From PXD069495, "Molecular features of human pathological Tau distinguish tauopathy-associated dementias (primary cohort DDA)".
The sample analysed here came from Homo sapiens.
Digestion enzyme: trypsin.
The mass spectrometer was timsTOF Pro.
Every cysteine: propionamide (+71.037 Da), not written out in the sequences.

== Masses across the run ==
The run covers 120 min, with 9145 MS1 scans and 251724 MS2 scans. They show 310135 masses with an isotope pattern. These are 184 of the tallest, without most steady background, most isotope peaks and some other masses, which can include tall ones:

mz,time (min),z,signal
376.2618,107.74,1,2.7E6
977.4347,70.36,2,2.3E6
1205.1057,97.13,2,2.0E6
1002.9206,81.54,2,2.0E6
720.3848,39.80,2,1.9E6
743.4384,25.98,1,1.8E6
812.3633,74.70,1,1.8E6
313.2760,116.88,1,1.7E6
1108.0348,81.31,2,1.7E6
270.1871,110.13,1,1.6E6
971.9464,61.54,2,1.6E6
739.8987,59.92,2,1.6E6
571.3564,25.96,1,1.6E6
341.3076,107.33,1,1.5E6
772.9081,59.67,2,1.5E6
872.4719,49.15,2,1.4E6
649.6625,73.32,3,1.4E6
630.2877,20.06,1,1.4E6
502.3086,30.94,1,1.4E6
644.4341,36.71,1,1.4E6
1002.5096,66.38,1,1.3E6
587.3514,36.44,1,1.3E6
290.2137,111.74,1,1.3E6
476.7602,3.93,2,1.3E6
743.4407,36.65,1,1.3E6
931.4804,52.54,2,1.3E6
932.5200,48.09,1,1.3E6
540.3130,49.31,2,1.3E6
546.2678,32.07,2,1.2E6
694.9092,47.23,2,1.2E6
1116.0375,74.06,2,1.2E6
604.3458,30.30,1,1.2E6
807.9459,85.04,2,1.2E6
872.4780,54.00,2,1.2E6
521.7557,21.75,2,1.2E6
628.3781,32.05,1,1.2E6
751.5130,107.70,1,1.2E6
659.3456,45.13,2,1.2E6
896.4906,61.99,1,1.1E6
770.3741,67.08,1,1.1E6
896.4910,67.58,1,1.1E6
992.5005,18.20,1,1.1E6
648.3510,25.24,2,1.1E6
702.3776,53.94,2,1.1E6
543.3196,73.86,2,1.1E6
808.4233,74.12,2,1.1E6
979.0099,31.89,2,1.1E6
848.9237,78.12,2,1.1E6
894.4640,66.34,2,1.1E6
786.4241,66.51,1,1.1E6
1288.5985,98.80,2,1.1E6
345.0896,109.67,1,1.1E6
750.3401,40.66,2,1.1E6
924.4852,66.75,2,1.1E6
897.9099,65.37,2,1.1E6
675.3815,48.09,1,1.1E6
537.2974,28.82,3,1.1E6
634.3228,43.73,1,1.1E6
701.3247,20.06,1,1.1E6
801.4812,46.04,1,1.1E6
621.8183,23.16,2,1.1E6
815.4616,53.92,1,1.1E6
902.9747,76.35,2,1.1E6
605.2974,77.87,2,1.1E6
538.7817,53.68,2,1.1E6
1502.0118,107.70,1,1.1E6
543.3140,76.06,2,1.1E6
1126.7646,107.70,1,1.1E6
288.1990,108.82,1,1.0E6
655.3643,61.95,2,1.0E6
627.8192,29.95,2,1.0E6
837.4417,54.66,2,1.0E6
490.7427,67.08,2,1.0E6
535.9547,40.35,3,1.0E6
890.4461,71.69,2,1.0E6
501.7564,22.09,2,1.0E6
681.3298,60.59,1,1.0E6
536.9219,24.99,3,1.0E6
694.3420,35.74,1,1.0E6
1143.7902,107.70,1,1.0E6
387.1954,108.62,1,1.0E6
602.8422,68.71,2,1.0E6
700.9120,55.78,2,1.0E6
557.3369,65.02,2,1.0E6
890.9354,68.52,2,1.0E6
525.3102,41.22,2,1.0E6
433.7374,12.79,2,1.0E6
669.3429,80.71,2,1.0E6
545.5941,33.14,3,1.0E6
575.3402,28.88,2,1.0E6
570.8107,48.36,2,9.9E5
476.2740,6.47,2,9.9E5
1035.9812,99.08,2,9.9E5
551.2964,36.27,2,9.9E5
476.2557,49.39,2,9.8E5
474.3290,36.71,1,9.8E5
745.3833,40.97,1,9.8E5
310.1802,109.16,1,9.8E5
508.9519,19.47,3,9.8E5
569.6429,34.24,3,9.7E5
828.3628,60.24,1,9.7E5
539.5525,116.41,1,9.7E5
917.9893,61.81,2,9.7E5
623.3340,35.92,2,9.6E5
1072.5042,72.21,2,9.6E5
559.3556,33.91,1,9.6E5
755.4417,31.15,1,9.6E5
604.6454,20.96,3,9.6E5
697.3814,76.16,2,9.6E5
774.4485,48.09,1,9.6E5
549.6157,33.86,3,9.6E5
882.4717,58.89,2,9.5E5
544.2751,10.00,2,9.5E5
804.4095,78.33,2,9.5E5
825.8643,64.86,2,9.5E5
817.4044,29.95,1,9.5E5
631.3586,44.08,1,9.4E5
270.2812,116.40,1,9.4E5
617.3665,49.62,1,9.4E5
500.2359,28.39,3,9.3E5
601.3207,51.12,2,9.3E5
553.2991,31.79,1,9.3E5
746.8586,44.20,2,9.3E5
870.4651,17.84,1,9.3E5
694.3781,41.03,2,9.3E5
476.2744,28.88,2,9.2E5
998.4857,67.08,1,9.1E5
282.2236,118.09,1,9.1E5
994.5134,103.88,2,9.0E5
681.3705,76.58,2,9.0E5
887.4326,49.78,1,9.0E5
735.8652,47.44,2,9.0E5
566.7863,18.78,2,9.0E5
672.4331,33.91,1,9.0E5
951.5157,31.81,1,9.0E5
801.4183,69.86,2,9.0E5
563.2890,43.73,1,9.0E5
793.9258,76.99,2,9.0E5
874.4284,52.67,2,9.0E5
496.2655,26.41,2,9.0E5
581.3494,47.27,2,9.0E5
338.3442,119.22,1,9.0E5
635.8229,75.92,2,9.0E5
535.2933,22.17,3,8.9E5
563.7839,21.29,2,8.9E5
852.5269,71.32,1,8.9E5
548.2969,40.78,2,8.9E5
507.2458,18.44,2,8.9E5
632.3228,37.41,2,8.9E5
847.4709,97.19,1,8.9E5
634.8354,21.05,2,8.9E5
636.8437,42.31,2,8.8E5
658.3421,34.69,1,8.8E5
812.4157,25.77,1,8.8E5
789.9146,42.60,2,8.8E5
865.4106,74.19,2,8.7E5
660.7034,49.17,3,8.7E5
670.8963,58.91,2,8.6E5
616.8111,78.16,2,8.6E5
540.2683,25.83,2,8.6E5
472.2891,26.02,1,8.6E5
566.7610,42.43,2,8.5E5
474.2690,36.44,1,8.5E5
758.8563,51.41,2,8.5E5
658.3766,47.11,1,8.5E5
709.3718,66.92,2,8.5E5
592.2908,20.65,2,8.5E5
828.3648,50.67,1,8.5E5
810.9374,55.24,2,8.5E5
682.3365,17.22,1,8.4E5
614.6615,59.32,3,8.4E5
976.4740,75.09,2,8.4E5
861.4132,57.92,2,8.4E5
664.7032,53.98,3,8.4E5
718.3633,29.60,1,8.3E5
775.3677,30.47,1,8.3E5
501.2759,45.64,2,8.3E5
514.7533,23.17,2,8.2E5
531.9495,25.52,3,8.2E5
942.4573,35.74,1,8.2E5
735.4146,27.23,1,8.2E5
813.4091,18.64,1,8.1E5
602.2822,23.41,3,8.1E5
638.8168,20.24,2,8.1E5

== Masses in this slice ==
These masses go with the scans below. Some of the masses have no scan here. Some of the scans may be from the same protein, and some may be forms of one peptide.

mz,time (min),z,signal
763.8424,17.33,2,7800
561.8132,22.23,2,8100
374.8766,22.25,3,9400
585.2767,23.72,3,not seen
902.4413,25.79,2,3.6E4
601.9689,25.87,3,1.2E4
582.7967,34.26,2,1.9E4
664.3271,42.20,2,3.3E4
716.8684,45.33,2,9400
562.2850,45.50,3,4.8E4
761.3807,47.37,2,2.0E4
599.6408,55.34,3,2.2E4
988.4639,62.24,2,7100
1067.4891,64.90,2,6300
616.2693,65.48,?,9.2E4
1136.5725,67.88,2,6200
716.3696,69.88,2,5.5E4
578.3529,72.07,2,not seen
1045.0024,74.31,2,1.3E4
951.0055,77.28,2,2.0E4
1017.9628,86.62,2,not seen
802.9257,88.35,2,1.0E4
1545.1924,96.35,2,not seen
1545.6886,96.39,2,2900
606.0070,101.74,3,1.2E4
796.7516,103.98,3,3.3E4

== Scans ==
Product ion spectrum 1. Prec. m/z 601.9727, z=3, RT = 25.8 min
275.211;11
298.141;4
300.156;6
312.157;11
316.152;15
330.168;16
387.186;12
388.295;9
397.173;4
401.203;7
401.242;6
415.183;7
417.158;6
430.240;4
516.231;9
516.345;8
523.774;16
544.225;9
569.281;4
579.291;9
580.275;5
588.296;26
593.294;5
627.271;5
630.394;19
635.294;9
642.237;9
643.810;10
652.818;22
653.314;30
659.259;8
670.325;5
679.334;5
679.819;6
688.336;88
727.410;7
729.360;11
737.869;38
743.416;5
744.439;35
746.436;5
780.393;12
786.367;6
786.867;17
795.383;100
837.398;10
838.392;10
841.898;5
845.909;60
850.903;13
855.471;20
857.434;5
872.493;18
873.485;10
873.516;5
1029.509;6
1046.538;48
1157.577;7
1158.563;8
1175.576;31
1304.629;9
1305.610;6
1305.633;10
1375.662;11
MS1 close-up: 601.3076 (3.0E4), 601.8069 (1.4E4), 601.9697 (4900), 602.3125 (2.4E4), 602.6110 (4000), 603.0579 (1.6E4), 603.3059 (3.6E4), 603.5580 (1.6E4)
Matches:
1. LTDVAEECQNNQLKK | 0.99
Assignments:
mz,ion
275.211,y_2
298.141,int TDV-H2O
300.156,int VAE
312.157,b_3-H2O
316.152,int TDV
330.168,b_3
387.186,int TDVA
388.295,y_3
415.183,int DVAE
417.158,int CQN
516.345,y_4
523.774,y_8++
579.291,y_9-H2O++
588.296,y_9++
630.394,y_5
643.810,y_10-H2O++
652.818,y_10++
653.314,y_10++ isotope
679.334,y_11-H2O++
679.819,y_11-NH3++
688.336,y_11++
727.410,y_6-NH3
729.360,y_12-NH3++
737.869,y_12++
744.439,y_6
786.867,y_13-NH3++
795.383,y_13++
837.398,y_14-NH3++
845.909,y_14++
855.471,y_7-NH3
872.493,y_7
1029.509,y_8-NH3
1046.538,y_8
1157.577,y_9-H2O
1158.563,y_9-NH3
1175.576,y_9
1304.629,y_10
1305.633,y_10 isotope
1375.662,y_11

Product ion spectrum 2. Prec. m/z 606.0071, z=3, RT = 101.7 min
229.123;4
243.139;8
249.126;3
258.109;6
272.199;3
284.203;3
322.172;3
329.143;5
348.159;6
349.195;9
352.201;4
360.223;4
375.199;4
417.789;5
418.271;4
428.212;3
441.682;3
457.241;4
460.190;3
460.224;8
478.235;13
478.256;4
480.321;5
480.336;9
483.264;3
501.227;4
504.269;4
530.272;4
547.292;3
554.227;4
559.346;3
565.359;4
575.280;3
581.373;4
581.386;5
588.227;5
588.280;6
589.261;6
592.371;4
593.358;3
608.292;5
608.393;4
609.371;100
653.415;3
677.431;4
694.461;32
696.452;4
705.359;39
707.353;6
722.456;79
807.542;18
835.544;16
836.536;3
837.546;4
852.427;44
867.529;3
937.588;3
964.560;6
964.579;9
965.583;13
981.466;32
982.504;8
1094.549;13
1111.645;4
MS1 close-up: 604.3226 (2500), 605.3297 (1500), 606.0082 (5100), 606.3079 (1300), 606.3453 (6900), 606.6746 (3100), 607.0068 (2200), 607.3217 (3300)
Matches:
1. RLPLEILEFVQEAMK | 0.99
Assignments:
mz,ion
258.109,int QE
329.143,int QEA
349.195,y_3
375.199,int FVQ
418.271,b_7++
428.212,int VQEA
460.224,y_4-H2O
478.235,y_4
480.336,b_4
581.373,a_5
588.280,y_5-H2O
589.261,y_5-NH3
609.371,b_5
694.461,a_6
705.359,y_6
722.456,b_6
807.542,a_7
835.544,b_7
852.427,y_7
964.579,b_8
981.466,y_8
1094.549,y_9
1111.645,b_9

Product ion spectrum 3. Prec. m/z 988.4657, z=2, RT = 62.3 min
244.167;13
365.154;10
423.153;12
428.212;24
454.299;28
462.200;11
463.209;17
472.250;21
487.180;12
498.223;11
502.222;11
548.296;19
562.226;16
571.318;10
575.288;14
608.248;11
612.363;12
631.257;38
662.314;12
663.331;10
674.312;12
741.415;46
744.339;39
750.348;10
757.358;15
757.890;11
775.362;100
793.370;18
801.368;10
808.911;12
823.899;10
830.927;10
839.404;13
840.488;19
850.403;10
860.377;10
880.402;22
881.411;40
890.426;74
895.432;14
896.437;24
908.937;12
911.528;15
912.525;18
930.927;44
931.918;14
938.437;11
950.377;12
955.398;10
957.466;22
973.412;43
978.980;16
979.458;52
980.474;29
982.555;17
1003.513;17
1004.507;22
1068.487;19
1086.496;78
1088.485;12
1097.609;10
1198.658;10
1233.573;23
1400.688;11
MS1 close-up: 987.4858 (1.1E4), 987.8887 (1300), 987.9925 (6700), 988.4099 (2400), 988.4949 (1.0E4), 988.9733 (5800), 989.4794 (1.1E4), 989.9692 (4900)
Matches:
1. TPSSEELGGDIPGKEFDTP | 0.98
Assignments:
mz,ion
502.222,b_5
608.248,y_5
631.257,b_6
674.312,int PGKEFD
744.339,b_7
775.362,y_7-H2O
793.370,y_7
801.368,b_8
880.402,b_17++
890.426,y_8
930.927,b_18++
955.398,b_10-H2O
973.412,b_10
979.458,p-H2O++
1003.513,y_9
1068.487,b_11-H2O
1086.496,b_11

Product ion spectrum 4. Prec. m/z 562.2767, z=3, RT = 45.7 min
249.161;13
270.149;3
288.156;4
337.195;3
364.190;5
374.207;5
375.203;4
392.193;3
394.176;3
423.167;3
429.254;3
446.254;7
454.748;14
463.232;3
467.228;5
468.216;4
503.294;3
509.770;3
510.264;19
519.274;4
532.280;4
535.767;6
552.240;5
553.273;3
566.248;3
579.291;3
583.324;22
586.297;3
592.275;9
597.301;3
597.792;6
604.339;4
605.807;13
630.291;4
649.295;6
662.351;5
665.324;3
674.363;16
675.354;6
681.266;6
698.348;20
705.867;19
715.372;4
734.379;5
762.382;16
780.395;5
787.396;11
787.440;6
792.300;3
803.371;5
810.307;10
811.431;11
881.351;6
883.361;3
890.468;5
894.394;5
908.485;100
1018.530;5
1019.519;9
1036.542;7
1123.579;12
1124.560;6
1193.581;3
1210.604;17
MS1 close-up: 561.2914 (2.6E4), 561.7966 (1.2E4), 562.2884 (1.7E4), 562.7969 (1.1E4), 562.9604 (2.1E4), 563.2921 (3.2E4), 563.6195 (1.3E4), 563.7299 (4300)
Matches:
1. QVVHLNLAEDCMNK | 0.90
Assignments:
mz,ion
337.195,b_6-H2O++
392.193,y_3
429.254,b_8-H2O++
446.254,b_4-H2O
566.248,y_4
674.363,b_6-NH3
681.266,y_5
787.440,b_7-NH3
792.300,y_6-H2O
810.307,y_6
881.351,y_7
Further peaks fit a co-eluting peptide: IYSLSSQPIDHEGIK (3+, m/z 562.97): y_6 698.348, y_7 811.431, y_8 908.485, y_9 1036.542, y_11 1210.604

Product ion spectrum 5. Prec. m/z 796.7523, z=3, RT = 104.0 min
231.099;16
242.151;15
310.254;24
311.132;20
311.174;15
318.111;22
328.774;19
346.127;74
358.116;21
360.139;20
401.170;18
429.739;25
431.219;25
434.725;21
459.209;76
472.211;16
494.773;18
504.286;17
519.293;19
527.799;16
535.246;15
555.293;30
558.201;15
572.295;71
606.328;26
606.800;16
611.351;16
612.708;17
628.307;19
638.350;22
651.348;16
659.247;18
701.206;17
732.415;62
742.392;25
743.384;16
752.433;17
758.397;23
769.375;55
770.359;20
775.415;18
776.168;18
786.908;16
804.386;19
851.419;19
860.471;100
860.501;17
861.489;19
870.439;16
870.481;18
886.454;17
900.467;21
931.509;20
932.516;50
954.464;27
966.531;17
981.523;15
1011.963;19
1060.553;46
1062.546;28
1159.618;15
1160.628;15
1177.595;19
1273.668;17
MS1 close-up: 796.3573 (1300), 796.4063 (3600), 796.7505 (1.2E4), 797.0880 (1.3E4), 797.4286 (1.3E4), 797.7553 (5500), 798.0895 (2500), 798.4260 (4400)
Matches:
1. TEDLIQSVLTEVEAQTIEELK | 0.99
Assignments:
mz,ion
231.099,b_2
346.127,b_3
459.209,b_4
572.295,b_5
732.415,y_6
743.384,y_13-NH3++
769.375,b_7-H2O
770.359,b_7-NH3
860.471,y_7
886.454,b_8
900.467,y_16-NH3++
931.509,y_8
981.523,b_9-H2O
1060.553,y_9
1159.618,y_10
1160.628,y_10 isotope

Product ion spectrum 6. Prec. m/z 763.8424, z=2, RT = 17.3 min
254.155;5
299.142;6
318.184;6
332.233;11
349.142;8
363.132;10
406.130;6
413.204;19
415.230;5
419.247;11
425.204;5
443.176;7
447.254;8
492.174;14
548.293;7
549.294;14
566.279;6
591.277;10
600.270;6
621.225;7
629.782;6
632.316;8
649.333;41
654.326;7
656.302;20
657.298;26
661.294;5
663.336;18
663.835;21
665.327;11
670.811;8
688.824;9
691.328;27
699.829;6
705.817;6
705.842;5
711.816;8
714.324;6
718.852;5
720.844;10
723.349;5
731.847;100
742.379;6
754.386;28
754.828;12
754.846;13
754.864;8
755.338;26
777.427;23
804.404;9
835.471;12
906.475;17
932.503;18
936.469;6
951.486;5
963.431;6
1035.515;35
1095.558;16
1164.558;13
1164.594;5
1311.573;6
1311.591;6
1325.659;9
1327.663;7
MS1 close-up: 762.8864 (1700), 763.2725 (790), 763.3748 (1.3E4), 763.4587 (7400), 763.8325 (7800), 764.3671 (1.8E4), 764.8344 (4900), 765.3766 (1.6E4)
Matches:
1. SQM(+15.99)EEEKTEMIR | 0.99
Assignments:
mz,ion
363.132,b_3
406.130,int M(+15.99)EE
419.247,y_3
492.174,b_4
548.293,y_4
621.225,b_5
632.316,y_5-NH3
649.333,y_5
656.302,y_10++
711.816,y_11-NH3++
731.847,p-CH4SO++
754.846,p-H2O++
755.338,p-NH3++
777.427,y_6
906.475,y_7
1035.515,y_8
1164.558,y_9
1311.591,y_10

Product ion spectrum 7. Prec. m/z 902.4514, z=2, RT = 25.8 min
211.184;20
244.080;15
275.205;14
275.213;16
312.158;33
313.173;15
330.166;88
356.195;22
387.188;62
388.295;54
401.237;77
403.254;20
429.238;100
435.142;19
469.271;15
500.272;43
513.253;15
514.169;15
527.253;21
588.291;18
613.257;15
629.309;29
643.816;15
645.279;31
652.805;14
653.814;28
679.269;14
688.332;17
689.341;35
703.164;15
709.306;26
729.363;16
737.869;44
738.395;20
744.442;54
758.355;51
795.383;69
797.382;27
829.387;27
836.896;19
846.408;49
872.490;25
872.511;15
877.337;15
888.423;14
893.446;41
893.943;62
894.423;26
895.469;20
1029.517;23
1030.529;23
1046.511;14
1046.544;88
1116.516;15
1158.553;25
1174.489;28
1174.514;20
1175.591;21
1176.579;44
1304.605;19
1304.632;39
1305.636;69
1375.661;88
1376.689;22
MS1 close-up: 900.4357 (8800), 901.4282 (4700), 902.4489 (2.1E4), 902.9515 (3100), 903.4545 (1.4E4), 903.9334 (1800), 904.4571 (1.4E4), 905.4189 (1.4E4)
Same neutral mass as scan 1, in a different charge state and at about the same time. The peaks in common include that scan's y_9, y_9++, y_10, y_10++, y_11, y_11++, y_12++ and y_13++.
Matches:
1. LTDVAEECQNNQLKK | 0.99
Assignments:
mz,ion
275.205,y_2
312.158,b_3-H2O
330.166,b_3
356.195,int NQL
387.188,int TDVA
388.295,y_3
401.237,a_4
429.238,b_4
500.272,b_5
588.291,y_9++
629.309,b_6
643.816,y_10-H2O++
652.805,y_10++
688.332,y_11++
729.363,y_12-NH3++
737.869,y_12++
744.442,y_6
758.355,b_7
795.383,y_13++
829.387,b_14++
836.896,y_14-H2O++
872.490,y_7
893.446,p-H2O++
893.943,p-NH3++
1029.517,y_8-NH3
1030.529,y_8-NH3 isotope
1046.544,y_8
1158.553,y_9-NH3
1174.514,b_10
1175.591,y_9
1304.632,y_10
1375.661,y_11

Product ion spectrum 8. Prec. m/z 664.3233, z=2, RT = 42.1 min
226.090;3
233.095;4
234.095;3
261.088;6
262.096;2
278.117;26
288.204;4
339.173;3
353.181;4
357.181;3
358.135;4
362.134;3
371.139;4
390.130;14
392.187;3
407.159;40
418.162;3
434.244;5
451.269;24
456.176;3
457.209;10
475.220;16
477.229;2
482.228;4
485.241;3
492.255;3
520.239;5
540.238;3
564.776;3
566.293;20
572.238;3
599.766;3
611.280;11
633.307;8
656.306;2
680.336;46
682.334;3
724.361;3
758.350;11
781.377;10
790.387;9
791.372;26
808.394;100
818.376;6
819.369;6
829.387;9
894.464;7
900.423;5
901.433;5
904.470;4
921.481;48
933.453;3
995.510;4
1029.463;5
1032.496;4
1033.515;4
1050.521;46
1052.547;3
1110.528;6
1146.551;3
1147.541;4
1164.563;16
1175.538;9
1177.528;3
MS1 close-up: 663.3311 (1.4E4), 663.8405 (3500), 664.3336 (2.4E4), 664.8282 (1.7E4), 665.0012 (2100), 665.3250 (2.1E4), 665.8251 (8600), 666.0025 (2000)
Matches:
1. YNEIQNDYLR | 0.99
Assignments:
mz,ion
261.088,b_2-NH3
278.117,b_2
288.204,y_2
358.135,int QND
390.130,b_3-NH3
407.159,b_3
434.244,y_3-NH3
451.269,y_3
520.239,b_4
566.293,y_4
680.336,y_5
790.387,y_6-H2O
791.372,y_6-NH3
808.394,y_6
921.481,y_7
1050.521,y_8
1146.551,y_9-H2O
1147.541,y_9-NH3
1164.563,y_9
Further peaks fit a co-eluting peptide: DGQEAAFASYDR (2+, m/z 665.30): y_4 540.238, y_5 611.280, y_6 758.350, y_7 829.387, y_8 900.423, y_9 1029.463

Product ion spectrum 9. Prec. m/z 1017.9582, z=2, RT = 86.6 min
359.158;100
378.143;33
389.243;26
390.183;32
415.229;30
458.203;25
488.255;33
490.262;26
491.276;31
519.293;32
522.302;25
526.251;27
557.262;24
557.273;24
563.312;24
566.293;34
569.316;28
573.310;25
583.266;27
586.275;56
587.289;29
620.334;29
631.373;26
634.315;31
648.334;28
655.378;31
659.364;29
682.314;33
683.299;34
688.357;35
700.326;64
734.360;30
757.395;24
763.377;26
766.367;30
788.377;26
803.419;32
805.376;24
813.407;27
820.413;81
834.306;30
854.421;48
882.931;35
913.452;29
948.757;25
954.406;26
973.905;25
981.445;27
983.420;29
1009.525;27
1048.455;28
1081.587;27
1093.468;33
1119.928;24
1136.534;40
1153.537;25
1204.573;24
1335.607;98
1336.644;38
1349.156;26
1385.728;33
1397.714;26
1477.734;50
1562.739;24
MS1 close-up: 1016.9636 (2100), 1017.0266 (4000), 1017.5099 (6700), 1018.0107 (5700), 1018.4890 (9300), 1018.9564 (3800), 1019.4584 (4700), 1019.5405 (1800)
Matches:
1. GTQDALNPEDEVDEFLSR | 0.55
Assignments:
mz,ion
522.302,y_4
586.275,b_6
634.315,y_5-NH3
682.314,b_7-H2O
683.299,b_7-NH3
700.326,b_7
766.367,y_6
1335.607,y_11
1562.739,y_13

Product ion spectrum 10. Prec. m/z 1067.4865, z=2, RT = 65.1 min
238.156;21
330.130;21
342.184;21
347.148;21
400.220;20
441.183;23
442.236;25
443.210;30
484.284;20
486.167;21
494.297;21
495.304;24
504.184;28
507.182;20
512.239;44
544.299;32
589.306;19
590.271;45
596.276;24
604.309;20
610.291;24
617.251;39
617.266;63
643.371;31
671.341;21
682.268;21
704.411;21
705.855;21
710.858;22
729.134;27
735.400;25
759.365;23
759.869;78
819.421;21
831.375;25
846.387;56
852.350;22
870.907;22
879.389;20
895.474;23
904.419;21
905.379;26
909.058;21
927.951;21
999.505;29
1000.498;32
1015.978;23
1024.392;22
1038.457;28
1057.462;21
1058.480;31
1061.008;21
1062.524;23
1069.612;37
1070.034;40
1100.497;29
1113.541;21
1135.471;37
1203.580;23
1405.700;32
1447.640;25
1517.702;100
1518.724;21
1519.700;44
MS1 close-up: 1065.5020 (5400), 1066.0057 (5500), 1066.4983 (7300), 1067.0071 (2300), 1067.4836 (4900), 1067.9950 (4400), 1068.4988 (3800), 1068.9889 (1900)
Matches:
1. AEELCPGYSNPNYMYLAK | 0.90
Assignments:
mz,ion
330.130,b_3
443.210,b_4
494.297,y_4
617.266,b_5
759.365,y_13++
846.387,y_14++
999.505,y_8
1058.480,p-H2O++
1113.541,y_9
1135.471,b_10
1517.702,y_13

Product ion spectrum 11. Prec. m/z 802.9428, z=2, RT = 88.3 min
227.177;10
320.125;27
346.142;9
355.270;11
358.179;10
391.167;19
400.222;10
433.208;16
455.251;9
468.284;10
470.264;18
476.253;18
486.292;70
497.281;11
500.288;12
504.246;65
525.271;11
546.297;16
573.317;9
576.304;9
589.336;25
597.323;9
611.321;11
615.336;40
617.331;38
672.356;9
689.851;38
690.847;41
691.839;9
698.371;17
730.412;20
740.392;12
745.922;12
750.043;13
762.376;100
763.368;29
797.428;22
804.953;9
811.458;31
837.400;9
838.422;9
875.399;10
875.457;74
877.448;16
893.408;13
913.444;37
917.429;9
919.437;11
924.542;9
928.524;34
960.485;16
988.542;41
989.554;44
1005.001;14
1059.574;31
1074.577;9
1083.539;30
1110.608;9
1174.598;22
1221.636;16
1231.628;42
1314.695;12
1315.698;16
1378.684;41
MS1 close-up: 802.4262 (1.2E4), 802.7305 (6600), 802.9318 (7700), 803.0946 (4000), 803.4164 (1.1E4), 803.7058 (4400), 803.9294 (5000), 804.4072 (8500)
Matches:
1. LIFGDALLM(+15.99)EPLEK | 0.99
Assignments:
mz,ion
227.177,b_2
320.125,int FGD
433.208,int IFGD
468.284,y_4-H2O
486.292,y_4
546.297,b_5
589.336,a_6
597.323,y_5-H2O
615.336,y_5
617.331,b_6
689.851,y_12++
698.371,y_6-CH4SO
730.412,b_7
762.376,y_6
811.458,y_7-CH4SO
875.457,y_7
924.542,y_8-CH4SO
988.542,y_8
989.554,y_8 isotope
1059.574,y_9
1110.608,y_10-CH4SO
1174.598,y_10
1231.628,y_11
1314.695,y_12-CH4SO
1315.698,y_12-CH4SO isotope
1378.684,y_12

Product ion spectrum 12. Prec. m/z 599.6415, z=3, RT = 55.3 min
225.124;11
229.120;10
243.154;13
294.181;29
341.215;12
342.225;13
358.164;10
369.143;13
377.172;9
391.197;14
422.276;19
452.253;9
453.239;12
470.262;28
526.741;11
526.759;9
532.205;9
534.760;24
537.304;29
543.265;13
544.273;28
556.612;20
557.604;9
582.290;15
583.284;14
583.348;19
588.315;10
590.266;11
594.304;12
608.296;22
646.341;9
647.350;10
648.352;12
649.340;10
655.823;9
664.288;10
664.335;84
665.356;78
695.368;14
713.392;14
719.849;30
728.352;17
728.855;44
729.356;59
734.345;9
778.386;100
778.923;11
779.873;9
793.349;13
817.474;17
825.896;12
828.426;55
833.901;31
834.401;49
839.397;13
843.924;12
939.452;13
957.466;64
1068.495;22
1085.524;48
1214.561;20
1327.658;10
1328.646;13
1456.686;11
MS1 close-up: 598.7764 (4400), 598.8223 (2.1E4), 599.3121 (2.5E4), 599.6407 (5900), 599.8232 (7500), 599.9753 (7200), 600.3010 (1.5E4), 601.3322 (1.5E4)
Matches:
1. LQVELEQEYQDKFK | 0.99
Assignments:
mz,ion
225.124,b_2-NH3
229.120,int VE
294.181,y_2
341.215,b_3
391.197,int DKF
422.276,y_3
452.253,b_4-H2O
453.239,b_4-NH3
470.262,b_4
534.760,y_8-NH3++
537.304,y_4
543.265,y_8++
583.348,b_5
647.350,y_5-H2O
655.823,y_10-NH3++
664.335,y_10++
665.356,y_5
695.368,b_6-NH3
719.849,y_11-H2O++
728.855,y_11++
729.356,y_11++ isotope
778.386,y_12++
825.896,b_13++
828.426,y_6
833.901,y_13-NH3++
834.401,y_13-NH3++ isotope
939.452,y_7-H2O
957.466,y_7
1068.495,y_8-NH3
1085.524,y_8
1214.561,y_9
1327.658,y_10
1456.686,y_11

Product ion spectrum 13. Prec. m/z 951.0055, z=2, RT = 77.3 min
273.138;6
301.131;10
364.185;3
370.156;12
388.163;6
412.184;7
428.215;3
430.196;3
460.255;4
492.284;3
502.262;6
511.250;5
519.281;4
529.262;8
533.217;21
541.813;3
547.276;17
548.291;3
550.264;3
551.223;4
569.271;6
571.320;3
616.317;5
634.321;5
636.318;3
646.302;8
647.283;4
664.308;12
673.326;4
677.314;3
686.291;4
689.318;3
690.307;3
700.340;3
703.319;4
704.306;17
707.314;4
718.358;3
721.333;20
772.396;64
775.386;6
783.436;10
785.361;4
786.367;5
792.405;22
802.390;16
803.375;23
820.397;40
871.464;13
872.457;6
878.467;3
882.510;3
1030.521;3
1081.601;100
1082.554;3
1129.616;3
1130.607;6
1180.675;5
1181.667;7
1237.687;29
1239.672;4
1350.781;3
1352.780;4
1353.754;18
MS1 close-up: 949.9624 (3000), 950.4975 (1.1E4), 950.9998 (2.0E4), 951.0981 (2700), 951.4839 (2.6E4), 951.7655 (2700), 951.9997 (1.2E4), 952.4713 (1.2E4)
Matches:
1. NWSYLGVPIVPQSQQGK | 0.99
Assignments:
mz,ion
273.138,a_2
301.131,b_2
364.185,int SYL
370.156,b_3-H2O
388.163,b_3
460.255,y_4
533.217,b_4-H2O
547.276,y_5
550.264,int WSYL
551.223,b_4
569.271,int PQSQQ
636.318,a_5
646.302,b_5-H2O
647.283,b_5-NH3
664.308,b_5
703.319,b_6-H2O
704.306,b_6-NH3
721.333,b_6
772.396,y_7
792.405,a_7
802.390,b_7-H2O
803.375,b_7-NH3
820.397,b_7
871.464,y_8
1030.521,b_9
1081.601,y_10
1129.616,b_10
1180.675,y_11
1237.687,y_12
1350.781,y_13

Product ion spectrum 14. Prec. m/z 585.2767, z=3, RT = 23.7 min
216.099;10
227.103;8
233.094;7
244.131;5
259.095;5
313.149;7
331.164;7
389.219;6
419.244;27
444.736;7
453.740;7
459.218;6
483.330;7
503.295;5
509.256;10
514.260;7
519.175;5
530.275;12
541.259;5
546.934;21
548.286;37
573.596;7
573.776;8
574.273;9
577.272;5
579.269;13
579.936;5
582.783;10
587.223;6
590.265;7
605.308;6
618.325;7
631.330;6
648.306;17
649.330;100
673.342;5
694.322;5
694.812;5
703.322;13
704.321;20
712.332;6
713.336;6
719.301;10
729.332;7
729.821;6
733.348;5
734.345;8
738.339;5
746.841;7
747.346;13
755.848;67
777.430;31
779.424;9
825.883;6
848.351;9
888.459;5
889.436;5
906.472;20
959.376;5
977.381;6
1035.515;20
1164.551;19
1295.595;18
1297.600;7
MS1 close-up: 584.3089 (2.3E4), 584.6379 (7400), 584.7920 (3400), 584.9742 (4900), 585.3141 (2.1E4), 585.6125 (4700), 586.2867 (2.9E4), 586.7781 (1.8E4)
Against scan 6, this peptide measures about 227.14 Da heavier. Recurring here: that scan's y_3, y_4, y_5, y_6, y_7, y_8 and y_9. Shifted by that mass: scan 6's b_3 to 590.265 (b_5 here), b_4 to 719.301 (b_6 here), b_5 to 848.351 (b_7 here).
Matches:
1. DKSQMEEEKTEMIR | 0.99
Assignments:
mz,ion
216.099,int SQ
227.103,b_2-NH3
244.131,b_2
259.095,int EE
313.149,b_3-H2O
331.164,b_3
389.219,y_6++
419.244,y_3
444.736,y_7-H2O++
453.740,y_7++
459.218,b_4
509.256,y_8-H2O++
519.175,int MEEE
530.275,y_4-H2O
546.934,y_13+++
548.286,y_4
573.776,y_9-H2O++
574.273,y_9-NH3++
579.269,p-H2O+++
582.783,y_9++
590.265,b_5
631.330,y_5-H2O
648.306,y_10++
649.330,y_5
703.322,y_11-H2O++
712.332,y_11++
719.301,b_6
746.841,y_12-H2O++
747.346,y_12-NH3++
755.848,y_12++
777.430,y_6
848.351,b_7
888.459,y_7-H2O
889.436,y_7-NH3
906.472,y_7
959.376,b_8-H2O
977.381,b_8
1035.515,y_8
1164.551,y_9
1295.595,y_10

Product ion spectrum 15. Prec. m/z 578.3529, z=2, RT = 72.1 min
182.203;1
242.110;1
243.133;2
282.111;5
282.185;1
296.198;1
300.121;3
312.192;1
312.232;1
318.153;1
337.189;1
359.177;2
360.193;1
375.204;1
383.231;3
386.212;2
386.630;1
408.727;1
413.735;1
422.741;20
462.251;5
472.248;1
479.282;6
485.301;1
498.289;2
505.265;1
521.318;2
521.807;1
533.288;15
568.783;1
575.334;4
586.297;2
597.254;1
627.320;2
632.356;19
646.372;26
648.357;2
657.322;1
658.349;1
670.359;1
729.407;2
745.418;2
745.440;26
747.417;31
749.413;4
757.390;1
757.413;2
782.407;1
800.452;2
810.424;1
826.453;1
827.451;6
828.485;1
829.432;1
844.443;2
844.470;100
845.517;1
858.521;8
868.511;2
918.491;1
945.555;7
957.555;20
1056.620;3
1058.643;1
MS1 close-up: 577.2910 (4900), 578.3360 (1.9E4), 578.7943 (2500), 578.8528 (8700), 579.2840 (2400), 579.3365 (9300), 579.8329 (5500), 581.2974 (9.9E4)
Matches:
1. VVLPTLACLR | 0.99
Assignments:
mz,ion
312.192,int LPT
312.232,b_3
359.177,int LAC
383.231,int PTLA
413.735,y_7-H2O++
422.741,y_7++
462.251,y_3
479.282,y_8++
533.288,y_4
646.372,y_5
670.359,int PTLACL
729.407,y_6-H2O
747.417,y_6
826.453,y_7-H2O
827.451,y_7-NH3
844.470,y_7
868.511,b_8
957.555,y_8
1056.620,y_9

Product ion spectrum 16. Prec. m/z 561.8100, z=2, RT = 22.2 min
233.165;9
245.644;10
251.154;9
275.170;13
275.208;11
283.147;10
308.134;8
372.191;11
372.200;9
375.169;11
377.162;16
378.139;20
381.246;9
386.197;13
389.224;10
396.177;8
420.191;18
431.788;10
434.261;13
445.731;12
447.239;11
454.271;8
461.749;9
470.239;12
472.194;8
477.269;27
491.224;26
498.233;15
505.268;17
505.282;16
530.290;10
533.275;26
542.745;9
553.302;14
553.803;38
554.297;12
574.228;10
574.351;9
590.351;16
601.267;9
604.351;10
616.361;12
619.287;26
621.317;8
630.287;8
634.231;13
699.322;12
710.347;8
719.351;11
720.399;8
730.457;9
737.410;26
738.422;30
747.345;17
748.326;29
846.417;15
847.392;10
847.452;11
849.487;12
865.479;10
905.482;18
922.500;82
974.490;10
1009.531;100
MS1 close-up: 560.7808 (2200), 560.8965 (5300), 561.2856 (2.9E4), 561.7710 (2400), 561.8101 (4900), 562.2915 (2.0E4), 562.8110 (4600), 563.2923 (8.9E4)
Matches:
1. ISGQFLSDKK | 0.99
Assignments:
mz,ion
275.208,y_2
386.197,b_4
420.191,int SGQF
461.749,y_8++
477.269,y_4
505.268,y_9++
533.275,b_5
553.302,p-NH3++
590.351,y_5
720.399,y_6-NH3
737.410,y_6
865.479,y_7
905.482,y_8-NH3
922.500,y_8
1009.531,y_9

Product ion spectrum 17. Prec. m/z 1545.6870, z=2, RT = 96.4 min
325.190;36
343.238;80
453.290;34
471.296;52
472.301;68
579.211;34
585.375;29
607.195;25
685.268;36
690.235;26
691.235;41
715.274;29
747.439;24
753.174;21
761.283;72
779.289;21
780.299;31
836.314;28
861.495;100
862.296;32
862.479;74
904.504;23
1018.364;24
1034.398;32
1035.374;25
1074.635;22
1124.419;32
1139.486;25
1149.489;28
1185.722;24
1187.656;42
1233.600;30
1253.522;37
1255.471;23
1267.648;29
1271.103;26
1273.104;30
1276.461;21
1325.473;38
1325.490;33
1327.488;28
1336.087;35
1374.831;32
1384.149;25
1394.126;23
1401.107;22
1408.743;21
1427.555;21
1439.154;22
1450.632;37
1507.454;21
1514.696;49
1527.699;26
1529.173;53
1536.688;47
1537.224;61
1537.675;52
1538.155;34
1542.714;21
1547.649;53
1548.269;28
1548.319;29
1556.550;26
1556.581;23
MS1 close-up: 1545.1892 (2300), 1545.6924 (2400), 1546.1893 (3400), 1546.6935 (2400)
Matches:
1. SSMDEGTAGSEAMATEEMSNLVN(+0.98)YIQPVK | 0.50
2. SSMDEGTAGSEAMATEEMSN(+0.98)LVNYIQPVK | 0.10
Same sequence; the site is what is uncertain.
Assignments (best match):
mz,ion
325.190,int QPV
343.238,y_3
471.296,y_4
579.211,a_6
607.195,b_6
690.235,b_7-H2O
747.439,y_6
761.283,b_8-H2O
779.289,b_8
836.314,b_9
862.479,y_7
1034.398,b_11-H2O
1074.635,y_9
1233.600,y_23-H2O++
1271.103,y_24++
1325.490,b_14
1384.149,y_26-H2O++
1536.688,p-H2O++

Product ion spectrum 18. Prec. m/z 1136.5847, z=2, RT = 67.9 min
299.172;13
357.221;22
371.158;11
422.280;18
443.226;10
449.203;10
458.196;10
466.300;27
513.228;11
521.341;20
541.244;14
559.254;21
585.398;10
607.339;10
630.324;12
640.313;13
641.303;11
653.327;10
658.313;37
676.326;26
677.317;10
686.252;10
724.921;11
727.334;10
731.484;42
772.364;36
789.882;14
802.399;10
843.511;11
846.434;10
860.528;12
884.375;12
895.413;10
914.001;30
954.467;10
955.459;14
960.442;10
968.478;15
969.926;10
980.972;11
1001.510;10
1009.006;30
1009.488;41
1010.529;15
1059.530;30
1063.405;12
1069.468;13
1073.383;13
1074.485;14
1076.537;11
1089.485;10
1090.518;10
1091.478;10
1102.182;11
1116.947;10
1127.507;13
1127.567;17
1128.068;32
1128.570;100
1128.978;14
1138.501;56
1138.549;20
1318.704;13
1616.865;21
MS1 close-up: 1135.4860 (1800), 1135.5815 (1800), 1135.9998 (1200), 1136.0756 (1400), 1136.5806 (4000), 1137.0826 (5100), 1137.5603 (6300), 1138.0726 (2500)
Matches:
1. TSQGNAVNPVWEEEPIVFKK | 0.90
Assignments:
mz,ion
422.280,y_3
521.341,y_4
541.244,b_6-H2O
559.254,b_6
630.324,a_7
640.313,b_7-H2O
658.313,b_7
731.484,y_6
772.364,b_8
843.511,y_7-NH3
860.528,y_7
968.478,b_10
1127.567,p-H2O++
1128.068,p-NH3++

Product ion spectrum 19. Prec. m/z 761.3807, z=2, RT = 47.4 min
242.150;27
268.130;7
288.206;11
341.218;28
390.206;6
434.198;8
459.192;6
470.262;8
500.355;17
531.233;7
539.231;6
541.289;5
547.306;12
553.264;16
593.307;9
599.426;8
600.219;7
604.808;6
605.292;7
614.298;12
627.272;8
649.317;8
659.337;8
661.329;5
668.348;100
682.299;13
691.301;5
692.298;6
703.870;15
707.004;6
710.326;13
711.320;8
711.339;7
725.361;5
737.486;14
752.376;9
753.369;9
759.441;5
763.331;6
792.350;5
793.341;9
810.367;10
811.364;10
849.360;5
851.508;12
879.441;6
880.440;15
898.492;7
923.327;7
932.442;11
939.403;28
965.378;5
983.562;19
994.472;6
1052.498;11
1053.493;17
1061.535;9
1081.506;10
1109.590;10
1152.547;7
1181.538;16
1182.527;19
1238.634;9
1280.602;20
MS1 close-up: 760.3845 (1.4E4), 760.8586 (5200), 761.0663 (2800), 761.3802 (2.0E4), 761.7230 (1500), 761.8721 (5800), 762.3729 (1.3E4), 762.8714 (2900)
Against scan 12, the neutral mass is about 275.16 Da lighter. Shared peaks include scan 12's b_3 and b_4. Shifted by that mass: that scan's y_6 to 553.264 (y_4 here), y_7 to 682.299 (y_5 here), y_8 to 810.367 (y_6 here), y_9 to 939.403 (y_7 here), y_10 to 1052.498 (y_8 here).
Matches:
1. LQVELEQEYQDK | 0.99
Assignments:
mz,ion
242.150,b_2
341.218,b_3
470.262,b_4
553.264,y_4
682.299,y_5
752.376,p-H2O++
792.350,y_6-H2O
793.341,y_6-NH3
810.367,y_6
939.403,y_7
1052.498,y_8
1181.538,y_9
1280.602,y_10

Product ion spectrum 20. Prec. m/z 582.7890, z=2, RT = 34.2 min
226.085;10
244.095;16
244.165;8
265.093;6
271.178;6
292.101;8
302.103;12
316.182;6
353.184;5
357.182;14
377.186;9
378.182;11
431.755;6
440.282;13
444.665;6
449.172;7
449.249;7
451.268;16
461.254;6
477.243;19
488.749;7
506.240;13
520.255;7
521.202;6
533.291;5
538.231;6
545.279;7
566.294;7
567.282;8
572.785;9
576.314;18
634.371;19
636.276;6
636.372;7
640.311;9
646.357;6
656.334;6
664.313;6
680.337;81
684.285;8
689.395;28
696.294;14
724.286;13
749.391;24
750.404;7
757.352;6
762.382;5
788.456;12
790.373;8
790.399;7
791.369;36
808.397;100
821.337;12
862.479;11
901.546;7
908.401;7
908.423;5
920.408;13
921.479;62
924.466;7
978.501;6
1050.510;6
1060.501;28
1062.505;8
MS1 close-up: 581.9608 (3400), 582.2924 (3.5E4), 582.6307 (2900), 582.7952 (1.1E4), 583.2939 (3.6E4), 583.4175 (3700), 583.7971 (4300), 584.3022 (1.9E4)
Against scan 8, the neutral mass is about 163.07 Da lighter. Shared peaks include scan 8's y_3, y_4, y_5, y_6, y_7 and y_8. Shifted by that mass: scan 8's b_3 to 244.095 (b_2 here).
Matches:
1. NEIQNDYLR | 0.99
Assignments:
mz,ion
226.085,b_2-H2O
244.095,b_2
271.178,y_2-NH3
357.182,b_3
451.268,y_3
521.202,int QNDY
566.294,y_4
680.337,y_5
696.294,b_6-H2O
791.369,y_6-NH3
808.397,y_6
921.479,y_7
1050.510,y_8

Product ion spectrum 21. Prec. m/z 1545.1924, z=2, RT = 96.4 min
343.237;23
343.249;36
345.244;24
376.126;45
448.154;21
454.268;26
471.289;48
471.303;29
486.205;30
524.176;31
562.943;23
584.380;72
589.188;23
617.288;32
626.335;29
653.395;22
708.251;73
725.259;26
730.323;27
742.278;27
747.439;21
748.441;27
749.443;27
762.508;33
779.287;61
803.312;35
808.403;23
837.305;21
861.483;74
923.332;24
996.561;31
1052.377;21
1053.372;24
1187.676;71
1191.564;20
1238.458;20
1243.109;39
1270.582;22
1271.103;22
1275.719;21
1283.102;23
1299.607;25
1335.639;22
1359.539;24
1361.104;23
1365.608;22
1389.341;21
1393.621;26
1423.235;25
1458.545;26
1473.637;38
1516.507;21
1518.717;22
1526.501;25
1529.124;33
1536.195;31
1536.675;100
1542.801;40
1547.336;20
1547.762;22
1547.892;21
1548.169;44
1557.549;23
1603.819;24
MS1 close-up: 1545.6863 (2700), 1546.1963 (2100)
Matches:
1. SSMDEGTAGSEAMATEEMSNLVNYIQPVK | 0.90
Assignments:
mz,ion
343.237,y_3
454.268,y_4-NH3
471.289,y_4
584.380,y_5
589.188,b_6-H2O
708.251,b_7
747.439,y_6
779.287,b_8
861.483,y_7
923.332,b_10
1052.377,b_11
1053.372,b_11 isotope
1187.676,y_10
1191.564,y_22++
1270.582,y_24++
1536.195,p-H2O++
1536.675,p-NH3++

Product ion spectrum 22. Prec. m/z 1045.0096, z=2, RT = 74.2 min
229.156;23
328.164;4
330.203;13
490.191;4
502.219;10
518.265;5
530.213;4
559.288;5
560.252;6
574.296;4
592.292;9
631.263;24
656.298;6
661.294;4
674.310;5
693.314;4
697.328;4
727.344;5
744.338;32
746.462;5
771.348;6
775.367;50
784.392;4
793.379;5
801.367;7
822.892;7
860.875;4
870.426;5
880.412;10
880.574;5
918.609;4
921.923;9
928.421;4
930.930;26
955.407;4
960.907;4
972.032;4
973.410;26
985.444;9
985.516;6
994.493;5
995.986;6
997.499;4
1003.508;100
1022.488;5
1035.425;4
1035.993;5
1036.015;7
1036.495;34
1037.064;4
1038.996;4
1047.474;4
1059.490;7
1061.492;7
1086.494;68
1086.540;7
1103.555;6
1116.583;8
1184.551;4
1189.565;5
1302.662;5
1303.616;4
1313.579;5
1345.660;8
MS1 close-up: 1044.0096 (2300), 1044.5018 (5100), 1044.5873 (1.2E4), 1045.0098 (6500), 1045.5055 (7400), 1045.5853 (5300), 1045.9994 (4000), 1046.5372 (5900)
Relative to scan 3, the neutral mass is about 113.09 Da heavier. Shared peaks include that scan's b_5, b_6, b_7, b_8, b_10, b_11, b_17++ and b_18++. Moved by the same mass: that scan's y_8 to 1003.508 (y_9 here), y_9 to 1116.583 (y_10 here).
Matches:
1. TPSSEELGGDIPGKEFDTPL | 0.99
Assignments:
mz,ion
229.156,y_2
330.203,y_3
502.219,b_5
530.213,int PSSEE
559.288,int PGKEF
574.296,y_5-H2O
592.292,y_5
631.263,b_6
744.338,b_7
801.367,b_8
822.892,b_16++
880.412,b_17++
921.923,b_18-H2O++
930.930,b_18++
955.407,b_10-H2O
973.410,b_10
985.516,y_9-H2O
994.493,y_19++
1003.508,y_9
1035.993,p-H2O++
1036.495,p-NH3++
1086.494,b_11
1116.583,y_10
1345.660,y_13

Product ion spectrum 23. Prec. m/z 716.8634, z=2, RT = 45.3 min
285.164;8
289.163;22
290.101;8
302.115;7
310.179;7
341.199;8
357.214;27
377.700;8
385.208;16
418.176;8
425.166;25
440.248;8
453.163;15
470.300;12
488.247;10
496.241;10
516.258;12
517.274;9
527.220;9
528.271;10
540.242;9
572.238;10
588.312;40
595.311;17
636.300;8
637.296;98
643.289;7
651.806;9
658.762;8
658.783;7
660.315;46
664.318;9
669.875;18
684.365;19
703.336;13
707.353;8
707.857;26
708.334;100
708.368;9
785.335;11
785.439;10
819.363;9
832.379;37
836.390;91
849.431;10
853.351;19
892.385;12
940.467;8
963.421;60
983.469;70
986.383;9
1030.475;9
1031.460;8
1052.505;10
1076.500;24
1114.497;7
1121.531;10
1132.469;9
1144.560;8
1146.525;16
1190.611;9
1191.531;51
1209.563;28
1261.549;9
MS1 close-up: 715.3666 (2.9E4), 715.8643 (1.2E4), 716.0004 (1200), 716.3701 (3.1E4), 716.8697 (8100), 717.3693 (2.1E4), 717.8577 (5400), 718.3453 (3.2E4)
Matches:
1. IKDIMEDAIDNR | 0.99
Assignments:
mz,ion
289.163,y_2
357.214,b_3
470.300,b_4
517.274,y_4
588.312,y_5
651.806,y_11-NH3++
660.315,y_11++
703.336,y_6
707.857,p-H2O++
832.379,y_7
963.421,y_8
1076.500,y_9
1144.560,b_10
1191.531,y_10

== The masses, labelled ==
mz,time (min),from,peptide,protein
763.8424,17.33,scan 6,SQM(+15.99)EEEKTEMIR,PLCB1
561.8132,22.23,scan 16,ISGQFLSDKK,PLCB1 (or a close relative)
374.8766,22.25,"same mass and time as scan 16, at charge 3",ISGQFLSDKK,PLCB1 (or a close relative)
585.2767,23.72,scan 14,DKSQMEEEKTEMIR,PLCB1
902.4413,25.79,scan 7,LTDVAEECQNNQLKK,PLCB1
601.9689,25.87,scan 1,LTDVAEECQNNQLKK,PLCB1
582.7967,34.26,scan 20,NEIQNDYLR,PLCB1
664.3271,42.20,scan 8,YNEIQNDYLR,PLCB1
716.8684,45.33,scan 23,IKDIMEDAIDNR,STXBP3
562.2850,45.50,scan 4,QVVHLNLAEDCMNK,STXBP3
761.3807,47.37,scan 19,LQVELEQEYQDK,PLCB1
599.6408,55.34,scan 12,LQVELEQEYQDKFK,PLCB1
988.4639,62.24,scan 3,TPSSEELGGDIPGKEFDTP,PLCB1
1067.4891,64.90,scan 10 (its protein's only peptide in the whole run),AEELCPGYSNPNYMYLAK,RMDN2 (rests on one peptide)
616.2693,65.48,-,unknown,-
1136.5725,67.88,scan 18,TSQGNAVNPVWEEEPIVFKK,PLCB1
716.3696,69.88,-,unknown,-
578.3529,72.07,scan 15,VVLPTLACLR,PLCB1
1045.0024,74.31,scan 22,TPSSEELGGDIPGKEFDTPL,PLCB1
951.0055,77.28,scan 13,NWSYLGVPIVPQSQQGK,STXBP3
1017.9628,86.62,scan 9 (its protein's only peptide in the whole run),GTQDALNPEDEVDEFLSR (uncertain),"ADCY6, if the peptide is right (rests on one peptide)"
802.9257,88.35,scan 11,LIFGDALLM(+15.99)EPLEK,PLCB1
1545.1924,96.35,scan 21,SSMDEGTAGSEAMATEEMSNLVNYIQPVK,PLCB1
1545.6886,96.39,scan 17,SSMDEGTAGSEAMATEEMSNLVN(+0.98)YIQPVK (only a guess),"PLCB1, if the peptide is right"
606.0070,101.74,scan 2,RLPLEILEFVQEAMK,PLCB1
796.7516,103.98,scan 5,TEDLIQSVLTEVEAQTIEELK,PLCB1

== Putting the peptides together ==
- Scans 1, 2, 3, 5, 6, 7, 8, 11, 12, 14, 15, 16, 18, 19, 20, 21 and 22: 16 peptides of 1-phosphatidylinositol 4,5-bisphosphate phosphodiesterase beta-1 (PLCB1, Q9NQ66). These scans cover residues 430-443, 523-551, 683-692, 717-746, 894-914, 952-961, 1042-1056, 1087-1100, 1142-1170 and 1197-1216 of its 1216 residues. 1 of the peptides could also come from a close relative. Scan 17 may belong here too.
- Scans 4, 13 and 23: 3 peptides of Syntaxin-binding protein 3 (STXBP3, O00186). These scans cover residues 344-357, 441-457 and 478-489 of its 592 residues.